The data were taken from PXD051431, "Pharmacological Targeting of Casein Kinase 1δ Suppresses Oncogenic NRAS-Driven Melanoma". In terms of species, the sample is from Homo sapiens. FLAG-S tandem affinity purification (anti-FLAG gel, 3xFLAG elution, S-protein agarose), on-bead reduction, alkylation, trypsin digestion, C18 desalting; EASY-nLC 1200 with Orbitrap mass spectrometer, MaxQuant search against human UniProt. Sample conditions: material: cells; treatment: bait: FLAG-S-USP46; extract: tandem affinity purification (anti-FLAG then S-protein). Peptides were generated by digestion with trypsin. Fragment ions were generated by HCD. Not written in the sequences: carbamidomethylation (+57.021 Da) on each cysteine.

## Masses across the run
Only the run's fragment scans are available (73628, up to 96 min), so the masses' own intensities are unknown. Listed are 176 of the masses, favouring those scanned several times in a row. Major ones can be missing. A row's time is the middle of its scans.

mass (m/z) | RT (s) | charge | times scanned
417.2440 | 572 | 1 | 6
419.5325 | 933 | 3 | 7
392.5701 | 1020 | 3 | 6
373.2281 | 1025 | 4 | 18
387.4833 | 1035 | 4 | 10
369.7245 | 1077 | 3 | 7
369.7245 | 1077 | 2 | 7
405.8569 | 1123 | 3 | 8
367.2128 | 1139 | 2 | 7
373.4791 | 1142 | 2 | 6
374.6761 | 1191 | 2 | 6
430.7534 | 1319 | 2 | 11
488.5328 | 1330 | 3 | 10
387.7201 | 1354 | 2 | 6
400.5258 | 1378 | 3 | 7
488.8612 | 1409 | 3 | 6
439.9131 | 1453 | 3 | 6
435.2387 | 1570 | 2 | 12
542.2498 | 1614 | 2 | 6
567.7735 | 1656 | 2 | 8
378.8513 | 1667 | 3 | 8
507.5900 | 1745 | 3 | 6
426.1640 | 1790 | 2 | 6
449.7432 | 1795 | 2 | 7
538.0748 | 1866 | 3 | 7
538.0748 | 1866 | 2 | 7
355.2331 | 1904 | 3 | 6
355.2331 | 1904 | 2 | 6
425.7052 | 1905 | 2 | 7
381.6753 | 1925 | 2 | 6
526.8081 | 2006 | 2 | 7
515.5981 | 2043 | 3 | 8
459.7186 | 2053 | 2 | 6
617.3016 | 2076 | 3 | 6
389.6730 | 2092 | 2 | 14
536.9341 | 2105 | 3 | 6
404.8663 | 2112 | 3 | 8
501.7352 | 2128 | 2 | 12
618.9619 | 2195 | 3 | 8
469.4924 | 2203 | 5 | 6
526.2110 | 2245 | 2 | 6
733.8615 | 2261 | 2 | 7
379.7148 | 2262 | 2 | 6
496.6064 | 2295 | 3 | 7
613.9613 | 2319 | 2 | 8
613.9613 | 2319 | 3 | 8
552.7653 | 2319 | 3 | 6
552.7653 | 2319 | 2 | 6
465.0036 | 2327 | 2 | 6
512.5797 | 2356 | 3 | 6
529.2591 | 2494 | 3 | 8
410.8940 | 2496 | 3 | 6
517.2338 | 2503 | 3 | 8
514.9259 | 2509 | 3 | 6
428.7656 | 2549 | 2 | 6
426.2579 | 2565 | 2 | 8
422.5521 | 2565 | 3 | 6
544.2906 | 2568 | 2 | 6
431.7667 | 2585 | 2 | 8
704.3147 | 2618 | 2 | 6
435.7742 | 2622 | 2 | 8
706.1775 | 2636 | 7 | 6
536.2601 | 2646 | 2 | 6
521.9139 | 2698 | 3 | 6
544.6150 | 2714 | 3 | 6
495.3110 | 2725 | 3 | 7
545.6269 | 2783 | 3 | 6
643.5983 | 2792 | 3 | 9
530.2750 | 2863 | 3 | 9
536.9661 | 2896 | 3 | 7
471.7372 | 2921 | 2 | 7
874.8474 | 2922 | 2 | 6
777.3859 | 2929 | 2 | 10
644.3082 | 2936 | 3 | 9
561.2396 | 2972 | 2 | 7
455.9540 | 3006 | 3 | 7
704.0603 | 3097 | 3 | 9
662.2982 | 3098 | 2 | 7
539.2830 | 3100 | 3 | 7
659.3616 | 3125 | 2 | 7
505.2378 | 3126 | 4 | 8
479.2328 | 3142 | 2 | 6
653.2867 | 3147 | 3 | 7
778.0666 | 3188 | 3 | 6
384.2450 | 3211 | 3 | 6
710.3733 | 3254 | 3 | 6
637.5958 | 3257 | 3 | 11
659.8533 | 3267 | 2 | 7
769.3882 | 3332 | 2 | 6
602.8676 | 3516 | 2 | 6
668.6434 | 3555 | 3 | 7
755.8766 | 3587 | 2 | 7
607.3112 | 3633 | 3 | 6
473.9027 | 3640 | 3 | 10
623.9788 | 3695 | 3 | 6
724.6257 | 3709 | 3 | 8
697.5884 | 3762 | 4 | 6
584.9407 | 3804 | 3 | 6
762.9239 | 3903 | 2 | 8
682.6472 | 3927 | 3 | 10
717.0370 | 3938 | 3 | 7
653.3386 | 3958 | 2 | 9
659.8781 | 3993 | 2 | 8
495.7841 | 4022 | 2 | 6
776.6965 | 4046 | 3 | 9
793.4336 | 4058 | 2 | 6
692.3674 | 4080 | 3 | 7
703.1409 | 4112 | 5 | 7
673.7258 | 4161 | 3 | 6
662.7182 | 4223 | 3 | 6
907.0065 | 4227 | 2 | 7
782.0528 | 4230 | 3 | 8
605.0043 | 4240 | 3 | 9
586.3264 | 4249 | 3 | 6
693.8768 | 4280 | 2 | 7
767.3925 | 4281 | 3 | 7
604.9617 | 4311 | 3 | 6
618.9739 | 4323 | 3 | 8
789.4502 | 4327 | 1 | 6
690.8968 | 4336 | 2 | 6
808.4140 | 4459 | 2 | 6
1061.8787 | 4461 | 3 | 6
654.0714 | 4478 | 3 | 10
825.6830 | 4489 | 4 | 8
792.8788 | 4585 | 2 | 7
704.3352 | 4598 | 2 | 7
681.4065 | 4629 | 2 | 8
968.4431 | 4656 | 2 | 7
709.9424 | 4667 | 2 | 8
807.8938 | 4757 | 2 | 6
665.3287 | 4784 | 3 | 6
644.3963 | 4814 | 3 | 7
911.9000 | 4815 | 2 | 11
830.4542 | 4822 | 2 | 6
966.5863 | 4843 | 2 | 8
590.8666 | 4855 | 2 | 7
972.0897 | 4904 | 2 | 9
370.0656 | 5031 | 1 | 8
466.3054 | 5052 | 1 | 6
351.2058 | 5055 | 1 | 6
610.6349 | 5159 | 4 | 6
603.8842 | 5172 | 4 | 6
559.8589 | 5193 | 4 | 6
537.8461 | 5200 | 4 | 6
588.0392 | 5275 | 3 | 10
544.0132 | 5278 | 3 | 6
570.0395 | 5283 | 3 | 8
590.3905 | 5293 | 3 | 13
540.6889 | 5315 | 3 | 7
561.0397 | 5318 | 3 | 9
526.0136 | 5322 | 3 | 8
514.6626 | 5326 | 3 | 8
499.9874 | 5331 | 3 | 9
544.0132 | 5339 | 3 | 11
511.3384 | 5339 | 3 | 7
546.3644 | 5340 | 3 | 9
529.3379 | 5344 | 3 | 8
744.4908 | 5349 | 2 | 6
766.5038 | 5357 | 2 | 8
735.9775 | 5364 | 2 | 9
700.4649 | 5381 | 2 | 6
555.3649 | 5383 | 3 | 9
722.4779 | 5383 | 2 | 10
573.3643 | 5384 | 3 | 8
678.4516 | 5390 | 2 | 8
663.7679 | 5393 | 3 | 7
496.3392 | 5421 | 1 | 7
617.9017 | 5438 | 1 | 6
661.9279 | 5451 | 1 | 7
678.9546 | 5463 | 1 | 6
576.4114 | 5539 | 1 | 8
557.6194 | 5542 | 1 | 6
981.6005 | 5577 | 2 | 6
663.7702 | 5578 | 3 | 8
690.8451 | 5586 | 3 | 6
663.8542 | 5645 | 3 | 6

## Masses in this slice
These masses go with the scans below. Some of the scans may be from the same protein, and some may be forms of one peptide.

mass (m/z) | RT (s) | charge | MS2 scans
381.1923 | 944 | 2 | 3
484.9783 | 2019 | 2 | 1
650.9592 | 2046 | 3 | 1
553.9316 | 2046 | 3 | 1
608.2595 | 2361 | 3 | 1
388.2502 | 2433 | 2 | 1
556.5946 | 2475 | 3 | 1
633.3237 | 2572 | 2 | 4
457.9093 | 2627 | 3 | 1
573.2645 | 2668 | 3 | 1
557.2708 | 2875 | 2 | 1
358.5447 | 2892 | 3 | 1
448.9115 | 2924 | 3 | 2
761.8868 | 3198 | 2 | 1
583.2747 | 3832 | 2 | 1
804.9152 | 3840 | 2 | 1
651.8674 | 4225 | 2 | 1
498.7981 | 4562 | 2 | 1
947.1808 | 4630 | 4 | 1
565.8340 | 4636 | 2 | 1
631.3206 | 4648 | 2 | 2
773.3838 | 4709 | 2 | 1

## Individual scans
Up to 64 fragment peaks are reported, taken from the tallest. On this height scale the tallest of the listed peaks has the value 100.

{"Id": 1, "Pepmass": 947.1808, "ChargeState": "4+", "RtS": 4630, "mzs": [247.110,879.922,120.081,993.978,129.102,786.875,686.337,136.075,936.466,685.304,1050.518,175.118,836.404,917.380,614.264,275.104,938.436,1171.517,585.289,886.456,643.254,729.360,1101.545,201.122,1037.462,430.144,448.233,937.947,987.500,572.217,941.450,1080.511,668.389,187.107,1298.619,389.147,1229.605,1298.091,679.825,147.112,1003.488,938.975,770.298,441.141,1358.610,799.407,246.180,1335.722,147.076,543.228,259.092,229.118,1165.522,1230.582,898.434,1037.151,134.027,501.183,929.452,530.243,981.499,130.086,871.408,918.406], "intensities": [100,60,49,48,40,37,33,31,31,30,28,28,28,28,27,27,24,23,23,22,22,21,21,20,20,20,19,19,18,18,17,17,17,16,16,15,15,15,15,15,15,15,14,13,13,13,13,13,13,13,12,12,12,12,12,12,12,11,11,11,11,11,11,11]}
Putative peptide: CLTCETISSKDEDFLDLSVDVEQNTSITHCLR, tentative or CLNCETVSSKDEDFLDLSVDVEQNTSITHCLR via the M+1 peak, doubtful
More than one peptide fits the precursor and some of the fragments.
Annotated peaks for the leading candidate:
imm. F: 120.081
y(1): 175.118
y(3): 448.233
y(4): 585.289
y(11)(2+): 679.825
y(5): 686.337
y(12)(2+): 729.360
y(13)(2+): 786.875
y(14)(2+): 836.404
y(15)-NH3(2+): 871.408
y(15)(2+): 879.922
y(7): 886.456
y(16)(2+): 936.466
y(8): 987.500
y(17)(2+): 993.978
y(18)(2+): 1050.518
y(9): 1101.545
y(10): 1229.605

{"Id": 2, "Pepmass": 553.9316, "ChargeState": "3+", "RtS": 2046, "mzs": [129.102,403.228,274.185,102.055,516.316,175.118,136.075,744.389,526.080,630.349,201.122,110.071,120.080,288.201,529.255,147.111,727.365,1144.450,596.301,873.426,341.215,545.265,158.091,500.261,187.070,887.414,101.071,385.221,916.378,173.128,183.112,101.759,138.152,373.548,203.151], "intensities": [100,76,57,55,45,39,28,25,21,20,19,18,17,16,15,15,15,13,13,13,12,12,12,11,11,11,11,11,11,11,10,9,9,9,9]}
Putative peptide: VKGEDEEENNLEVR, confident
Annotated peaks:
imm. E: 102.055
y(1)-NH3: 158.091
y(1): 175.118
int. GE: 187.070
y(2): 274.185
y(3)-H2O: 385.221
y(3): 403.228
y(4): 516.316
b(5): 529.255
y(5): 630.349
y(6)-NH3: 727.365
y(6): 744.389
y(7): 873.426
b(8): 916.378
b(10): 1144.450

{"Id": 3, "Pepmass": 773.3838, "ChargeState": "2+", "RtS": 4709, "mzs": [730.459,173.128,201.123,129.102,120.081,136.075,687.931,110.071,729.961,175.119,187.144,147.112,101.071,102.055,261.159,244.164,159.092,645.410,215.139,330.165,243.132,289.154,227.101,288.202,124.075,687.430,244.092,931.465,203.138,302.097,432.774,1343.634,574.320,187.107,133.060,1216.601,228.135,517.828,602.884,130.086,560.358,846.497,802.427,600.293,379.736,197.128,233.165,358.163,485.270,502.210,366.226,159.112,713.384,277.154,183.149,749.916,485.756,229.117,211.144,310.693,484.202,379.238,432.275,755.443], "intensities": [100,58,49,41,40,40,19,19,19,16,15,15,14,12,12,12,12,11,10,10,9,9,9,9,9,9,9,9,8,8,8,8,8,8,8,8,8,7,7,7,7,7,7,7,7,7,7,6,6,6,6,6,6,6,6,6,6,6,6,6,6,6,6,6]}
Putative peptide: SLEGDLEDLKDQIA, confident
Annotated peaks:
imm. Q: 101.071
imm. E: 102.055
a(2): 173.128
b(2): 201.123
y(2): 203.138
int. EGD: 302.097
b(3): 330.165
b(5)-H2O: 484.202
int. LKDQ: 485.270
b(5): 502.210
y(5): 574.320
y(11)-NH3(2+): 600.293
y(7): 802.427
y(8): 931.465
y(11): 1216.601
b(12): 1343.634

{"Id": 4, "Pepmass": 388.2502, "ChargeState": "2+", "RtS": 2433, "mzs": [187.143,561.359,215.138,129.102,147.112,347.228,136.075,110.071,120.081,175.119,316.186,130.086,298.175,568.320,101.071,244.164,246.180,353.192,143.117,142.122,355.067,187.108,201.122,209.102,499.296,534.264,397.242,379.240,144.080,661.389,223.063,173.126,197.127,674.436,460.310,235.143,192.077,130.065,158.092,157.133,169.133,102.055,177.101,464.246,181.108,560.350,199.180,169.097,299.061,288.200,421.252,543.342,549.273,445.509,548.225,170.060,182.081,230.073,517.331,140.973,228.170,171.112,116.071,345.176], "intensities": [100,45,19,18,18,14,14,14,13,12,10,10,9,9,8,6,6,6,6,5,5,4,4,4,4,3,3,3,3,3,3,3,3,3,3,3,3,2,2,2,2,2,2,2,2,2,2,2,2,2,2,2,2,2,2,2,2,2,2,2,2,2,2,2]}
Putative peptide: TITITVK, fairly confident
Annotated peaks:
y(1)-H2O: 129.102
y(1)-NH3: 130.086
y(1): 147.112
int. TV-CO: 173.126
a(2): 187.143
b(2)-H2O: 197.127
int. TV: 201.122
b(2): 215.138
y(2)-H2O: 228.170
y(2): 246.180
b(3)-H2O: 298.175
b(3): 316.186
y(3): 347.228
precursor-H2O(2+): 379.240
y(4): 460.310
y(5): 561.359
y(6): 674.436

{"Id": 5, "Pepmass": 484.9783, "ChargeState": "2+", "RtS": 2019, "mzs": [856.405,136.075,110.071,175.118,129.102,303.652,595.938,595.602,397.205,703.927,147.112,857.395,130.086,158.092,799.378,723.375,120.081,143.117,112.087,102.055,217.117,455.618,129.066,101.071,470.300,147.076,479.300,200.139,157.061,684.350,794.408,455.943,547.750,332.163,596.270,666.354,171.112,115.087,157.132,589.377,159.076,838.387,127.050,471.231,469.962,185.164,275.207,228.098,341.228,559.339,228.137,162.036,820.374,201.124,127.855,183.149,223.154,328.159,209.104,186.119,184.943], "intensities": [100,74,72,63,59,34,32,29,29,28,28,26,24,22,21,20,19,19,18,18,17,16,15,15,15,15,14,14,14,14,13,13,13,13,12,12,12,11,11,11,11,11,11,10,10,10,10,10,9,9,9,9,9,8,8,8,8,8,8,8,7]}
Putative peptide: no confident match

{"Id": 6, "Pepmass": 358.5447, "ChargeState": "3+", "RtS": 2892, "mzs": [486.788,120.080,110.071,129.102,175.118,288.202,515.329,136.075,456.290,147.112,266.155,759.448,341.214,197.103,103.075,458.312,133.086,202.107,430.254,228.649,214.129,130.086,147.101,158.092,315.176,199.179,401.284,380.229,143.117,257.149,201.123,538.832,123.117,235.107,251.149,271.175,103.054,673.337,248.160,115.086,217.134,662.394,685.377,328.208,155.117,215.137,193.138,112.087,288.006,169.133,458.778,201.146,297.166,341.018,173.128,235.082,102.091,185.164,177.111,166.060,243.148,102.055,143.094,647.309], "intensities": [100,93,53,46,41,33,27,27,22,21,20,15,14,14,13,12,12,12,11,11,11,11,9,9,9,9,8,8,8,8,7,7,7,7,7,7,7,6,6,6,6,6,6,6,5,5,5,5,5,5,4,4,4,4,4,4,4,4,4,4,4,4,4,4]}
Putative peptide: TGRPFGGLIR, confident
Annotated peaks:
imm. R-NH3: 112.087
imm. F: 120.080
b(3)(2+): 158.092
y(1): 175.118
y(3)(2+): 201.146
int. GR: 214.129
y(2)-NH3: 271.175
y(2): 288.202
b(3)-H2O: 297.166
b(3): 315.176
int. GGLI: 341.214
y(7)(2+): 380.229
y(3): 401.284
y(4): 458.312
y(9)(2+): 486.788
y(5): 515.329
y(6): 662.394
b(7): 673.337
y(7): 759.448

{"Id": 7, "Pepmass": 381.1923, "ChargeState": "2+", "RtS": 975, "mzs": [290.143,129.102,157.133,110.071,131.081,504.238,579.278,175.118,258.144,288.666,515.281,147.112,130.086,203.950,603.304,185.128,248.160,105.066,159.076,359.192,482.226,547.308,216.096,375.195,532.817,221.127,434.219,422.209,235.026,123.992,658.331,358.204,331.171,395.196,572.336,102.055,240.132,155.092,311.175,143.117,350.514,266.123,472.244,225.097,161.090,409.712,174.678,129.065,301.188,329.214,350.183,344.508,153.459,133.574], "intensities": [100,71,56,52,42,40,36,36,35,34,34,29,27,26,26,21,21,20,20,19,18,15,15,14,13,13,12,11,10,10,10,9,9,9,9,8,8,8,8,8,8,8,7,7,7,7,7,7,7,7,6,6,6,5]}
Putative peptide: SAVEAER, tentative
Annotated peaks:
imm. E: 102.055
a(2): 131.081
b(2): 159.076
y(1): 175.118
b(3)-H2O: 240.132
b(3): 258.144
y(3): 375.195
y(4): 504.238
y(5): 603.304

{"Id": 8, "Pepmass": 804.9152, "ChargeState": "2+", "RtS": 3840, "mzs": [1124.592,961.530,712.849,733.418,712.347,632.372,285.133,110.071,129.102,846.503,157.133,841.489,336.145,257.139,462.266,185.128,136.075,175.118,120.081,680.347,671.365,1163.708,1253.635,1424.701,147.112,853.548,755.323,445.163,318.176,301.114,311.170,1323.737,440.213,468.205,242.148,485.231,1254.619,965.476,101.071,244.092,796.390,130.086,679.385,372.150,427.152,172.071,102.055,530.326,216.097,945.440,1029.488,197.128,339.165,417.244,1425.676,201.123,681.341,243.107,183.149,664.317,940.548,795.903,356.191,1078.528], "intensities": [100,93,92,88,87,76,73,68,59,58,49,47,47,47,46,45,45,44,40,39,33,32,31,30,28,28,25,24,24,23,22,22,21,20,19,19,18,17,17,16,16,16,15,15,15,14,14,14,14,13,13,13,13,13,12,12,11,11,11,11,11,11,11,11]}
Putative peptide: LAGNEYDLTGLSTVR, confident
Annotated peaks:
imm. E: 102.055
imm. Y: 136.075
a(2): 157.133
int. GN: 172.071
y(1): 175.118
b(2): 185.128
int. LS: 201.123
int. NE-CO: 216.097
b(3): 242.148
int. AGN: 243.107
int. NE: 244.092
int. GNE: 301.114
b(4)-NH3: 339.165
b(4): 356.191
int. AGNE: 372.150
y(4): 462.266
b(5)-NH3: 468.205
b(5): 485.231
y(6): 632.372
y(13)(2+): 712.849
y(7): 733.418
precursor-H2O(2+): 795.903
y(8): 846.503
y(9): 961.530
y(10): 1124.592
y(11): 1253.635
y(13): 1424.701

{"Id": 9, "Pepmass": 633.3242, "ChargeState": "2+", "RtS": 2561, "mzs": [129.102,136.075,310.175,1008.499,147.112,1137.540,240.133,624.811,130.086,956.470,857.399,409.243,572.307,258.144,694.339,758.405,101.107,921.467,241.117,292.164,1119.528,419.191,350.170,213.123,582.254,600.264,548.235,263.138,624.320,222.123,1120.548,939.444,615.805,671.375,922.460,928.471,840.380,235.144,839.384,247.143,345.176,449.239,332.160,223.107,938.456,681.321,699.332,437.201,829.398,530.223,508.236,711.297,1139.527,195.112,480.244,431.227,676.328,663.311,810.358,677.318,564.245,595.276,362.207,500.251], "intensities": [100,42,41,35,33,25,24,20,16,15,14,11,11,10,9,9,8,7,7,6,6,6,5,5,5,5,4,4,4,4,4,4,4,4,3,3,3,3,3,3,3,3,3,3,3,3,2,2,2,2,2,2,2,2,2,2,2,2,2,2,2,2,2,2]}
Putative peptide: KESYSVYVYK, confident
Annotated peaks:
a(1): 101.107
y(1)-H2O: 129.102
y(1)-NH3: 130.086
imm. Y: 136.075
y(1): 147.112
int. VY-CO: 235.144
b(2)-H2O: 240.133
b(2)-NH3: 241.117
b(2): 258.144
int. VY: 263.138
y(2)-H2O: 292.164
y(2): 310.175
int. YSV-H2O: 332.160
b(3): 345.176
int. YSV: 350.170
int. VYV: 362.207
y(3): 409.243
int. SYSV: 437.201
int. SVYV: 449.239
a(4): 480.244
b(4): 508.236
y(4): 572.307
b(5): 595.276
precursor-H2O(2+): 624.320
precursor-NH3(2+): 624.811
y(5): 671.375
b(6)-H2O: 676.328
b(6)-NH3: 677.318
b(6): 694.339
y(6): 758.405
b(7)-H2O: 839.384
b(7)-NH3: 840.380
b(7): 857.399
y(7): 921.467
a(8): 928.471
b(8)-H2O: 938.456
b(8)-NH3: 939.444
b(8): 956.470
y(8): 1008.499
b(9): 1119.528
y(9): 1137.540

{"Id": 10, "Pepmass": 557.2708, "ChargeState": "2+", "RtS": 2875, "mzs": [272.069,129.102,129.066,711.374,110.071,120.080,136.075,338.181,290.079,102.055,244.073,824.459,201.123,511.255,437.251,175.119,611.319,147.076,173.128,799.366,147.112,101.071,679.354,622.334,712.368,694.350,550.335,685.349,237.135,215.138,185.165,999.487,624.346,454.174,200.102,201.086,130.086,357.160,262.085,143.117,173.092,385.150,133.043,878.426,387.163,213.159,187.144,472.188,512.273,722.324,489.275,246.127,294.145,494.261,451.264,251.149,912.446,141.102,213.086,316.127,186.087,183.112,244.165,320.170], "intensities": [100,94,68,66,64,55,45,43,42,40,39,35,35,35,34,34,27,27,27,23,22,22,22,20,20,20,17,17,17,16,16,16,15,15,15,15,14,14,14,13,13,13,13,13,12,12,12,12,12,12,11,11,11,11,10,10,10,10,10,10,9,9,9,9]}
Putative peptide: ECISIHVGQA, fairly confident
Annotated peaks:
imm. Q: 101.071
a(1): 102.055
imm. H: 110.071
imm. C(cam): 133.043
y(2)-H2O: 200.102
y(2)-NH3: 201.086
a(2): 262.085
b(2)-H2O: 272.069
b(2): 290.079
int. SIH-H2O: 320.170
int. SIH: 338.181
b(3)-H2O: 385.150
int. SIHV: 437.251
int. ISIH: 451.264
b(4)-H2O: 472.188
y(5): 511.255
y(6): 624.346
y(7)-NH3: 694.350
y(7): 711.374
b(6)-H2O: 722.324
y(8): 824.459
b(8)-H2O: 878.426

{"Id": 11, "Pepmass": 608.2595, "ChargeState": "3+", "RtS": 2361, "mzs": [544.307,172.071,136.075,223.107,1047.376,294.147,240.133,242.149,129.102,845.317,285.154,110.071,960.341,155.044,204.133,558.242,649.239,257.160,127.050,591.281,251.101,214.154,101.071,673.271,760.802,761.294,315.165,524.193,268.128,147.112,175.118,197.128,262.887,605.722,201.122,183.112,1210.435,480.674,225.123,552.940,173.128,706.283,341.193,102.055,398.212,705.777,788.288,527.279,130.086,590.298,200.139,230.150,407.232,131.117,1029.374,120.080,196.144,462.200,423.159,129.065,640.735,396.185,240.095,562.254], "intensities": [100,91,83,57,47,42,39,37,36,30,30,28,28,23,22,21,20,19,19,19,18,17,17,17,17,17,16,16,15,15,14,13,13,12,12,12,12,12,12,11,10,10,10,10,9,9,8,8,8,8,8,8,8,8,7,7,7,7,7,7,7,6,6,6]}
Putative peptide: GNIQLSYSDGDDCGHGK, confident
Annotated peaks:
imm. Q: 101.071
imm. H: 110.071
y(1)-H2O: 129.102
y(1)-NH3: 130.086
imm. Y: 136.075
y(1): 147.112
b(2)-NH3: 155.044
b(2): 172.071
int. LS-CO: 173.128
int. LS-H2O: 183.112
int. LS: 201.122
y(2): 204.133
int. IQ-CO: 214.154
int. SY-CO: 223.107
int. IQ: 242.149
int. SY: 251.101
a(3): 257.160
b(3)-NH3: 268.128
b(3): 285.154
y(3): 341.193
b(4)-NH3: 396.185
y(4): 398.212
y(8)(2+): 423.159
y(9)(2+): 480.674
y(10)(2+): 524.193
y(5): 558.242
y(11)(2+): 605.722
y(12)(2+): 649.239
y(6): 673.271
y(13)(2+): 705.777
y(13)(2+) 13C: 706.283
y(14)-H2O(2+): 760.802
y(14)-NH3(2+): 761.294
y(7): 788.288
y(8): 845.317
y(9): 960.341
y(10)-H2O: 1029.374
y(10): 1047.376
y(11): 1210.435

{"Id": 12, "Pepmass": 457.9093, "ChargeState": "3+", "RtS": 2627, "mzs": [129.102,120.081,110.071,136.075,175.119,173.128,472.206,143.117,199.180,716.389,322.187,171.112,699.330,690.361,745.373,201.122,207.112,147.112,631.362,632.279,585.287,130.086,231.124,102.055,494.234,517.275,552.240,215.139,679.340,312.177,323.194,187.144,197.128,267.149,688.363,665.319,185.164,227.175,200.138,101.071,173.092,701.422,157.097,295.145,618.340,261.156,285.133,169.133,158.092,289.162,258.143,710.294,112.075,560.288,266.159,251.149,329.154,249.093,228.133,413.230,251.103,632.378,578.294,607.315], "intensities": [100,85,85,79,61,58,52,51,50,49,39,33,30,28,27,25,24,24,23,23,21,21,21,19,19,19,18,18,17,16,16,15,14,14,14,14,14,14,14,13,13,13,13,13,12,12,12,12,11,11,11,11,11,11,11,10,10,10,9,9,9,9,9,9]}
Putative peptide: KHFFINICHR, confident
Annotated peaks:
imm. H: 110.071
imm. F: 120.081
y(1)-NH3: 158.092
y(1): 175.119
b(2): 266.159
y(2)-NH3: 295.145
y(2): 312.177
b(3): 413.230
y(3): 472.206
b(4): 560.288
y(4): 585.287
y(5): 699.330

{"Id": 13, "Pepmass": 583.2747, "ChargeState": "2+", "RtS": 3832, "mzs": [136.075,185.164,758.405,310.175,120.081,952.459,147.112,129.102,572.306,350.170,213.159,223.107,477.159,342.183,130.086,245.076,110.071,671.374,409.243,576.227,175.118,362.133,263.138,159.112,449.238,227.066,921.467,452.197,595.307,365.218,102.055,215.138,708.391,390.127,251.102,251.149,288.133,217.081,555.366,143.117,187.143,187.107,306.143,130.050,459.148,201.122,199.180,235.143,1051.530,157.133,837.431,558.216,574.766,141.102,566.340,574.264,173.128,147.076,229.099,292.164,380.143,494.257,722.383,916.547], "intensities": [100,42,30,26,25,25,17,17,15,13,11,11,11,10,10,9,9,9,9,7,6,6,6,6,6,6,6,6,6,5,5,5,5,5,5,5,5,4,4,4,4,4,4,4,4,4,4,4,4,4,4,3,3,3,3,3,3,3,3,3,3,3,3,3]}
Compared with scan 9, the neutral mass is about 100.10 Da lighter. Shared peaks include scan 9's y(1), y(2), y(3), y(4), y(5), y(6) and y(7). Shifted by that mass: scan 9's b(3) to 245.076 (b(2) here).
Putative peptide: (fo)-ESYSVYVYK, leaning or ES(fo)YSVYVYK, doubtful
The doubt is over which residue is modified.
Annotated peaks for the leading candidate:
imm. E: 102.055
y(1)-H2O: 129.102
a(1): 130.050
y(1)-NH3: 130.086
imm. Y: 136.075
y(1): 147.112
int. SV-CO: 159.112
int. SV: 187.107
a(2): 217.081
int. SY-CO: 223.107
b(2)-H2O: 227.066
int. VY-CO: 235.143
b(2): 245.076
int. SY: 251.102
int. VY: 263.138
y(2)-H2O: 292.164
y(2): 310.175
int. YSV: 350.170
a(3): 380.143
b(3)-H2O: 390.127
y(3): 409.243
int. SVYV: 449.238
b(4)-H2O: 477.159
y(4): 572.306
precursor-H2O(2+): 574.264
precursor-H2O(2+) 13C: 574.766
b(5)-H2O: 576.227
y(5): 671.374
y(6): 758.405
y(7): 921.467

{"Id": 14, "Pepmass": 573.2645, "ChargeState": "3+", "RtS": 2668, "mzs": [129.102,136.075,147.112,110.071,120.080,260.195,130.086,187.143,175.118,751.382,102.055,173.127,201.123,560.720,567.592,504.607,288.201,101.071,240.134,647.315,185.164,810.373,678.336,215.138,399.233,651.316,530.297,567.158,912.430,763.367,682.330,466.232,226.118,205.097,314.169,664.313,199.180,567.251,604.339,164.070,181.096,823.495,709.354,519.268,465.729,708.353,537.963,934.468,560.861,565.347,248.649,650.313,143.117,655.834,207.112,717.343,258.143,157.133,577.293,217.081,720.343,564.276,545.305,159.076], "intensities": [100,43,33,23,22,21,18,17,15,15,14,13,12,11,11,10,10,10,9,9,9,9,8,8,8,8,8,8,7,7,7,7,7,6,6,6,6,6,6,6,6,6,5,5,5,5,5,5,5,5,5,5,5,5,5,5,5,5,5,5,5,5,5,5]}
Putative peptide: (fo)-YSEKEDKYEEEIK, leaning or YS(fo)EKEDKYEEEIK, doubtful
The doubt is over which residue is modified.
Annotated peaks for the leading candidate:
imm. E: 102.055
y(1)-H2O: 129.102
y(1)-NH3: 130.086
imm. Y: 136.075
y(1): 147.112
a(1): 164.070
y(2): 260.195
precursor-H2O(3+): 567.251
precursor-NH3(3+): 567.592
y(5): 647.315
y(10)(2+): 655.834
y(11)(2+): 720.343
y(6): 810.373

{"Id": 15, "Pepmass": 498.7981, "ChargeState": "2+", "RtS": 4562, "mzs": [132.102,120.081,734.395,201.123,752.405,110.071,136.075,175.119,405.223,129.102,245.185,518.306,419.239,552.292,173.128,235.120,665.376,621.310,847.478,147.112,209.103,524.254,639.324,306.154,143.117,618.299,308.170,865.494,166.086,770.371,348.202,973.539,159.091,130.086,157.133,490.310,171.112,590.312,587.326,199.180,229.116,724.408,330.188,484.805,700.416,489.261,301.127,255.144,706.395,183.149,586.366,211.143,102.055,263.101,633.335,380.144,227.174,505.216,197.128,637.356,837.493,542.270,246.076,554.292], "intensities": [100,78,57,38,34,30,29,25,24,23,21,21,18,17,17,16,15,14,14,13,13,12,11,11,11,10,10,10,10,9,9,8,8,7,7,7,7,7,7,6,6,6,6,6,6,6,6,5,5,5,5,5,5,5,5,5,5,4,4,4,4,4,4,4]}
Putative peptide: IPHAVFSLL, confident
Annotated peaks:
imm. H: 110.071
imm. F: 120.081
y(1): 132.102
int. AV-CO: 143.117
int. AV: 171.112
int. SL-CO: 173.128
a(2): 183.149
int. SL: 201.123
int. HA: 209.103
b(2): 211.143
y(2)-H2O: 227.174
int. PH: 235.120
y(2): 245.185
int. PHA: 306.154
int. HAV: 308.170
b(3)-H2O: 330.188
b(3): 348.202
int. PHAV: 405.223
b(4): 419.239
a(5): 490.310
b(5): 518.306
int. PHAVF: 552.292
int. PHAVFS: 639.324
b(6): 665.376
a(7): 724.408
b(7)-H2O: 734.395
b(7): 752.405
a(8): 837.493
b(8)-H2O: 847.478
b(8): 865.494

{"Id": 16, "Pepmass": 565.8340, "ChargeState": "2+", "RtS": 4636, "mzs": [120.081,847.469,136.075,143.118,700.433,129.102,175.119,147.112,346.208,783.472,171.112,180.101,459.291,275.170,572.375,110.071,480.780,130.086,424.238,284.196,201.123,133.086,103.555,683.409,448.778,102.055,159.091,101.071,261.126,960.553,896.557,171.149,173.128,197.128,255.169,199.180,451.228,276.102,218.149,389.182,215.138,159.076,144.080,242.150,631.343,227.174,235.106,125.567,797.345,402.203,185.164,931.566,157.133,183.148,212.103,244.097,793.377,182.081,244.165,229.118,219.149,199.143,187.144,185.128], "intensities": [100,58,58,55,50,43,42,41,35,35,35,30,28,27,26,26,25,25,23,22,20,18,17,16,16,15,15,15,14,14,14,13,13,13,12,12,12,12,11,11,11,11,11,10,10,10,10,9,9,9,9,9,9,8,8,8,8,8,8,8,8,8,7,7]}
Putative peptide: GLIM(ox)QLLAGAK, confident
Annotated peaks:
imm. Q: 101.071
y(1)-H2O: 129.102
y(1)-NH3: 130.086
a(2): 143.118
y(1): 147.112
b(2): 171.112
y(2)-NH3: 201.123
y(2): 218.149
int. LAG: 242.150
y(3): 275.170
b(3): 284.196
y(4): 346.208
int. IM(ox)Q: 389.182
y(8)(2+): 424.238
y(9)-CH4SO(2+): 448.778
y(5): 459.291
y(9)(2+): 480.780
y(6): 572.375
y(7)-NH3: 683.409
y(7): 700.433
y(8)-CH4SO: 783.472
y(8): 847.469
y(9)-CH4SO: 896.557
y(9): 960.553

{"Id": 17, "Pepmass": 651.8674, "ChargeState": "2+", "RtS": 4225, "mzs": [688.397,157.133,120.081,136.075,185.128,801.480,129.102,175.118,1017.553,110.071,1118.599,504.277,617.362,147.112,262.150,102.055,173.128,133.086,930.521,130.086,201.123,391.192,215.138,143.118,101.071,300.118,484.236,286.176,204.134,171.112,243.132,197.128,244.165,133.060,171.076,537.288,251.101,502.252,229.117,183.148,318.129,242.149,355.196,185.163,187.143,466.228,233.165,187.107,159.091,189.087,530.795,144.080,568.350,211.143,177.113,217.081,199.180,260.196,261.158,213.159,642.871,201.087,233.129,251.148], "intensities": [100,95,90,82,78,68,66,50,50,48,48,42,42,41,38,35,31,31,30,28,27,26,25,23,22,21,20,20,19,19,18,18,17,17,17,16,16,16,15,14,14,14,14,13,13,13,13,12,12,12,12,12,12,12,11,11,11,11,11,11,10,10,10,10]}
Putative peptide: ALTSEIALLQ(deam)SR, confident
Annotated peaks:
imm. E: 102.055
a(2): 157.133
int. TS-H2O: 171.076
y(1): 175.118
b(2): 185.128
int. LT-CO: 187.143
int. TS: 189.087
int. LT-H2O: 197.128
int. LT: 215.138
int. SE: 217.081
int. EI: 243.132
y(2): 262.150
b(3): 286.176
int. TSE-H2O: 300.118
int. TSE: 318.129
b(4)-H2O: 355.196
y(3): 391.192
b(5)-H2O: 484.236
b(5): 502.252
y(4): 504.277
y(5): 617.362
y(6): 688.397
y(7): 801.480
y(8): 930.521
y(9): 1017.553
y(10): 1118.599

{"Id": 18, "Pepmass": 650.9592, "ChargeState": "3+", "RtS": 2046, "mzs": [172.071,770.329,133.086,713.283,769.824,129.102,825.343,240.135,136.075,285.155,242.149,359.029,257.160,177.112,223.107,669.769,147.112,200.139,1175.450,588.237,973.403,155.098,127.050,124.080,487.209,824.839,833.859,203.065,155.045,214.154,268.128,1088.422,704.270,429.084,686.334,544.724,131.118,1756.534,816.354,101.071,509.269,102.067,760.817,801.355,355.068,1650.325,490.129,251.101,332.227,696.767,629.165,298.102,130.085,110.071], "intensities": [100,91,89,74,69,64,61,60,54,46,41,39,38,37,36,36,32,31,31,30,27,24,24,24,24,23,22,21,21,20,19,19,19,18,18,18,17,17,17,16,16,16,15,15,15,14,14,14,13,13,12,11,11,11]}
Against scan 11, the neutral mass is about 128.10 Da heavier. Shared peaks include that scan's b(2), b(3) and y(1). Shifted by that mass, divided by the ion's charge: that scan's y(2) to 332.227 (y(3) here), y(5) to 686.334 (y(6) here), y(6) to 801.355 (y(7) here), y(8) to 973.403 (y(9) here), y(8)(2+) to 487.209 (y(9)(2+) here).
Putative peptide: GNIQLSYSDGDDCGHGKK, confident
Annotated peaks:
imm. Q: 101.071
imm. H: 110.071
y(1)-H2O: 129.102
y(1)-NH3: 130.085
imm. Y: 136.075
y(1): 147.112
b(2)-NH3: 155.045
b(2): 172.071
int. SD: 203.065
int. IQ-CO: 214.154
int. SY-CO: 223.107
int. IQ: 242.149
int. SY: 251.101
a(3): 257.160
b(3)-NH3: 268.128
b(3): 285.155
y(3): 332.227
y(9)(2+): 487.209
b(5)-NH3: 509.269
y(10)(2+): 544.724
y(11)(2+): 588.237
y(12)(2+): 669.769
y(6): 686.334
y(13)-H2O(2+): 704.270
y(13)(2+): 713.283
y(14)-H2O(2+): 760.817
y(14)(2+): 769.824
y(14)(2+) 13C: 770.329
y(7): 801.355
y(15)-H2O(2+): 824.839
y(15)-NH3(2+): 825.343
y(15)(2+): 833.859
y(9): 973.403
y(10): 1088.422
y(11): 1175.450

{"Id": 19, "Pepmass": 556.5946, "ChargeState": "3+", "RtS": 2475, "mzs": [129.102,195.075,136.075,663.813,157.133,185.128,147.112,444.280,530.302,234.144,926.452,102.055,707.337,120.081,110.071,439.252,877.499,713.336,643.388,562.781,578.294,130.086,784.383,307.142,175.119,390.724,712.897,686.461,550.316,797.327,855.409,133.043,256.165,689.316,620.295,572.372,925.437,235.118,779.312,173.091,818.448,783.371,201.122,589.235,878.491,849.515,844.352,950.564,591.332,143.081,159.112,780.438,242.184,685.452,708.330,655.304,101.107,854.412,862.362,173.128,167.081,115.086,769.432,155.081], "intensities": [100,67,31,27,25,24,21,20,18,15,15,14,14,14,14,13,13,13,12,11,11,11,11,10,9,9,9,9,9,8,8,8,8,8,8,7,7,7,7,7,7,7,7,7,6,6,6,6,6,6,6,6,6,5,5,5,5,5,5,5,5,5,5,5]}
Putative peptide: KGNCEVSSVEGTLCK, fairly confident
Annotated peaks:
a(1): 101.107
imm. E: 102.055
y(1)-H2O: 129.102
y(1)-NH3: 130.086
imm. C(cam): 133.043
y(1): 147.112
y(2): 307.142
y(5): 578.294
b(5): 589.235
y(6): 707.337
b(8)-H2O: 844.352
b(8): 862.362

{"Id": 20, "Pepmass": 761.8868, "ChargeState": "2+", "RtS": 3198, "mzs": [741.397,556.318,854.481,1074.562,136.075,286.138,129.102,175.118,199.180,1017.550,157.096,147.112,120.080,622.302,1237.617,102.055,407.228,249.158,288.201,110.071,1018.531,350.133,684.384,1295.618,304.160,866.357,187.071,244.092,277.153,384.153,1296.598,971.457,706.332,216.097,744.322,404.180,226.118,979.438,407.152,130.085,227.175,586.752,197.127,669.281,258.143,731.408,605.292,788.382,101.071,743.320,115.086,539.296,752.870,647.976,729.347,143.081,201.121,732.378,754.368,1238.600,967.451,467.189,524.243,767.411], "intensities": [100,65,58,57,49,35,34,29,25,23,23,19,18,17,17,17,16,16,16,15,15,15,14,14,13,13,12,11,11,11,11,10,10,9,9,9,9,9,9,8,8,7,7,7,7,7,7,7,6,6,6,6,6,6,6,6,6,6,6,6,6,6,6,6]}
Putative peptide: VGEYGYLGQPNAVR, confident
Annotated peaks:
imm. Q: 101.071
imm. E: 102.055
a(2): 129.102
imm. Y: 136.075
b(2): 157.096
y(1): 175.118
int. GE: 187.071
int. QP: 226.118
int. YL-CO: 249.158
a(3): 258.143
int. YL: 277.153
b(3): 286.138
int. GEY: 350.133
int. YGY: 384.153
int. GEYG: 407.152
y(5)-NH3: 539.296
y(5): 556.318
b(6): 669.281
y(6): 684.384
y(7): 741.397
precursor-H2O(2+): 752.870
y(8): 854.481
b(9): 967.451
y(9): 1017.550
y(10): 1074.562
y(11): 1237.617

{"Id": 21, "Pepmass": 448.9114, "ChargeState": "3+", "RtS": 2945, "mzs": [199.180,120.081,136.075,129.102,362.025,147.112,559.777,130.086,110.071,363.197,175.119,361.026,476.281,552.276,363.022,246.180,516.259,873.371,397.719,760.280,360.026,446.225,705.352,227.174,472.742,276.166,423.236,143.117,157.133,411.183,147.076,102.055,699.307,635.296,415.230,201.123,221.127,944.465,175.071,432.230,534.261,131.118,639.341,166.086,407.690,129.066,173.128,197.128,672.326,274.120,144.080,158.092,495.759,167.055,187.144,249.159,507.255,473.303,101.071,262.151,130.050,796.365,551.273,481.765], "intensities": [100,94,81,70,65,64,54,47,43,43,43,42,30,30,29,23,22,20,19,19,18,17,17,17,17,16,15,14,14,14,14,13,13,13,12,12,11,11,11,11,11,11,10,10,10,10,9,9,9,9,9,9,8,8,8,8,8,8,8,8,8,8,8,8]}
Putative peptide: LISSDGHEFIVK, fairly confident
Annotated peaks:
imm. E: 102.055
imm. H: 110.071
imm. F: 120.081
y(1)-H2O: 129.102
y(1)-NH3: 130.086
y(1): 147.112
a(2): 199.180
b(2): 227.174
y(2): 246.180
y(7)(2+): 415.230
y(8)(2+): 472.742
y(9)-H2O(2+): 507.255
b(5): 516.259
y(10)(2+): 559.777

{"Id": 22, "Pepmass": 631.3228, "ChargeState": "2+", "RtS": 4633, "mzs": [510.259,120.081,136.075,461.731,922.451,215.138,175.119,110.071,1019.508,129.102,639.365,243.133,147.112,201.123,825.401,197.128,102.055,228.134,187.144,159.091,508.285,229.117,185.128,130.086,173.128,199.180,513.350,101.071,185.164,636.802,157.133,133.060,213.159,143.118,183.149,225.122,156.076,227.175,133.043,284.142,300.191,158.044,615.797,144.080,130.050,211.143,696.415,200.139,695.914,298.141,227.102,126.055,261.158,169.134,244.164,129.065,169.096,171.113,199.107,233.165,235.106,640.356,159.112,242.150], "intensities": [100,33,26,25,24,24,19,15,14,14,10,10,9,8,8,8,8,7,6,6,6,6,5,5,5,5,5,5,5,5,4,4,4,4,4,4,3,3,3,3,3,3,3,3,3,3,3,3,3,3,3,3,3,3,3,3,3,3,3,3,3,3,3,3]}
Putative peptide: ELPPWMYGLR, confident
Annotated peaks:
a(1): 102.055
imm. Y: 136.075
int. GL-CO: 143.118
imm. W: 159.091
int. GL: 171.113
y(1): 175.119
int. LP-CO: 183.149
int. LP: 211.143
a(2): 215.138
b(2)-H2O: 225.122
b(2): 243.133
y(7)(2+): 461.731
y(4): 508.285
y(8)(2+): 510.259
y(6): 825.401
y(7): 922.451
y(8): 1019.508

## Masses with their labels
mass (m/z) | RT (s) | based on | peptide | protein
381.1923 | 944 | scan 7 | SAVEAER (only a guess) | RPN1, if the peptide is right
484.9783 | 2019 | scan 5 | unassigned | -
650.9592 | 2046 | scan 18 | GNIQLSYSDGDDCGHGKK | IGF2R
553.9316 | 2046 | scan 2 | VKGEDEEENNLEVR | RPN1
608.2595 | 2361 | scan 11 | GNIQLSYSDGDDCGHGK | IGF2R
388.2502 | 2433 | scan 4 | TITITVK | -
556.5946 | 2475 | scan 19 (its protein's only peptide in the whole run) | KGNCEVSSVEGTLCK | CD302 (or a close relative) (rests on one peptide)
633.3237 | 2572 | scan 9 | KESYSVYVYK | H2BC5 (or a close relative)
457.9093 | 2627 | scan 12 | KHFFINICHR | IGF2R
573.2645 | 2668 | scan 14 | (fo)-YSEKEDKYEEEIK (site uncertain) | TPM4
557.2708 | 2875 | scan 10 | ECISIHVGQA | TUBA1A (or a close relative)
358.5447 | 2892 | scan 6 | TGRPFGGLIR | SLC4A2
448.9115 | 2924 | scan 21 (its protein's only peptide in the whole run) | LISSDGHEFIVK | ELOC (rests on one peptide)
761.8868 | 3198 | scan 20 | VGEYGYLGQPNAVR | HOXA1
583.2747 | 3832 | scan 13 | (fo)-ESYSVYVYK (site uncertain) | H2BC5 (or a close relative)
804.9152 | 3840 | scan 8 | LAGNEYDLTGLSTVR | IGF2R
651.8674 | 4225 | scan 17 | ALTSEIALLQ(deam)SR | RPN1
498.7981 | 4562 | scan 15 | IPHAVFSLL | LRRC8C
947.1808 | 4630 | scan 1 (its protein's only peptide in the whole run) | CLTCETISSKDEDFLDLSVDVEQNTSITHCLR (uncertain) | USP12, if the peptide is right (rests on one peptide)
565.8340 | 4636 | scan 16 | GLIM(ox)QLLAGAK | SEC61A1 (or a close relative)
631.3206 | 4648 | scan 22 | ELPPWMYGLR | LRRC8C
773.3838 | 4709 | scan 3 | SLEGDLEDLKDQIA | LMNB1

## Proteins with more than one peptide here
- Scans 2 and 17: 2 peptides of Dolichyl-diphosphooligosaccharide--protein glycosyltransferase subunit 1 (RPN1, P04843). These scans cover residues 88-101 and 525-536 of its 607 residues. Scan 7 may belong here too.
- Scans 8, 11, 12 and 18: 4 peptides of Cation-independent mannose-6-phosphate receptor (IGF2R, P11717). These scans cover residues 512-521, 560-577 and 1089-1103 of its 2491 residues.
- Scans 9 and 13: 2 peptides of Histone H2B type 1-D (H2BC5, P58876). These scans cover residues 35-44 of its 126 residues. Each could also come from a close relative.
- Scans 15 and 22: 2 peptides of Volume-regulated anion channel subunit LRRC8C (LRRC8C, Q8TDW0). These scans cover residues 505-514 and 604-612 of its 803 residues.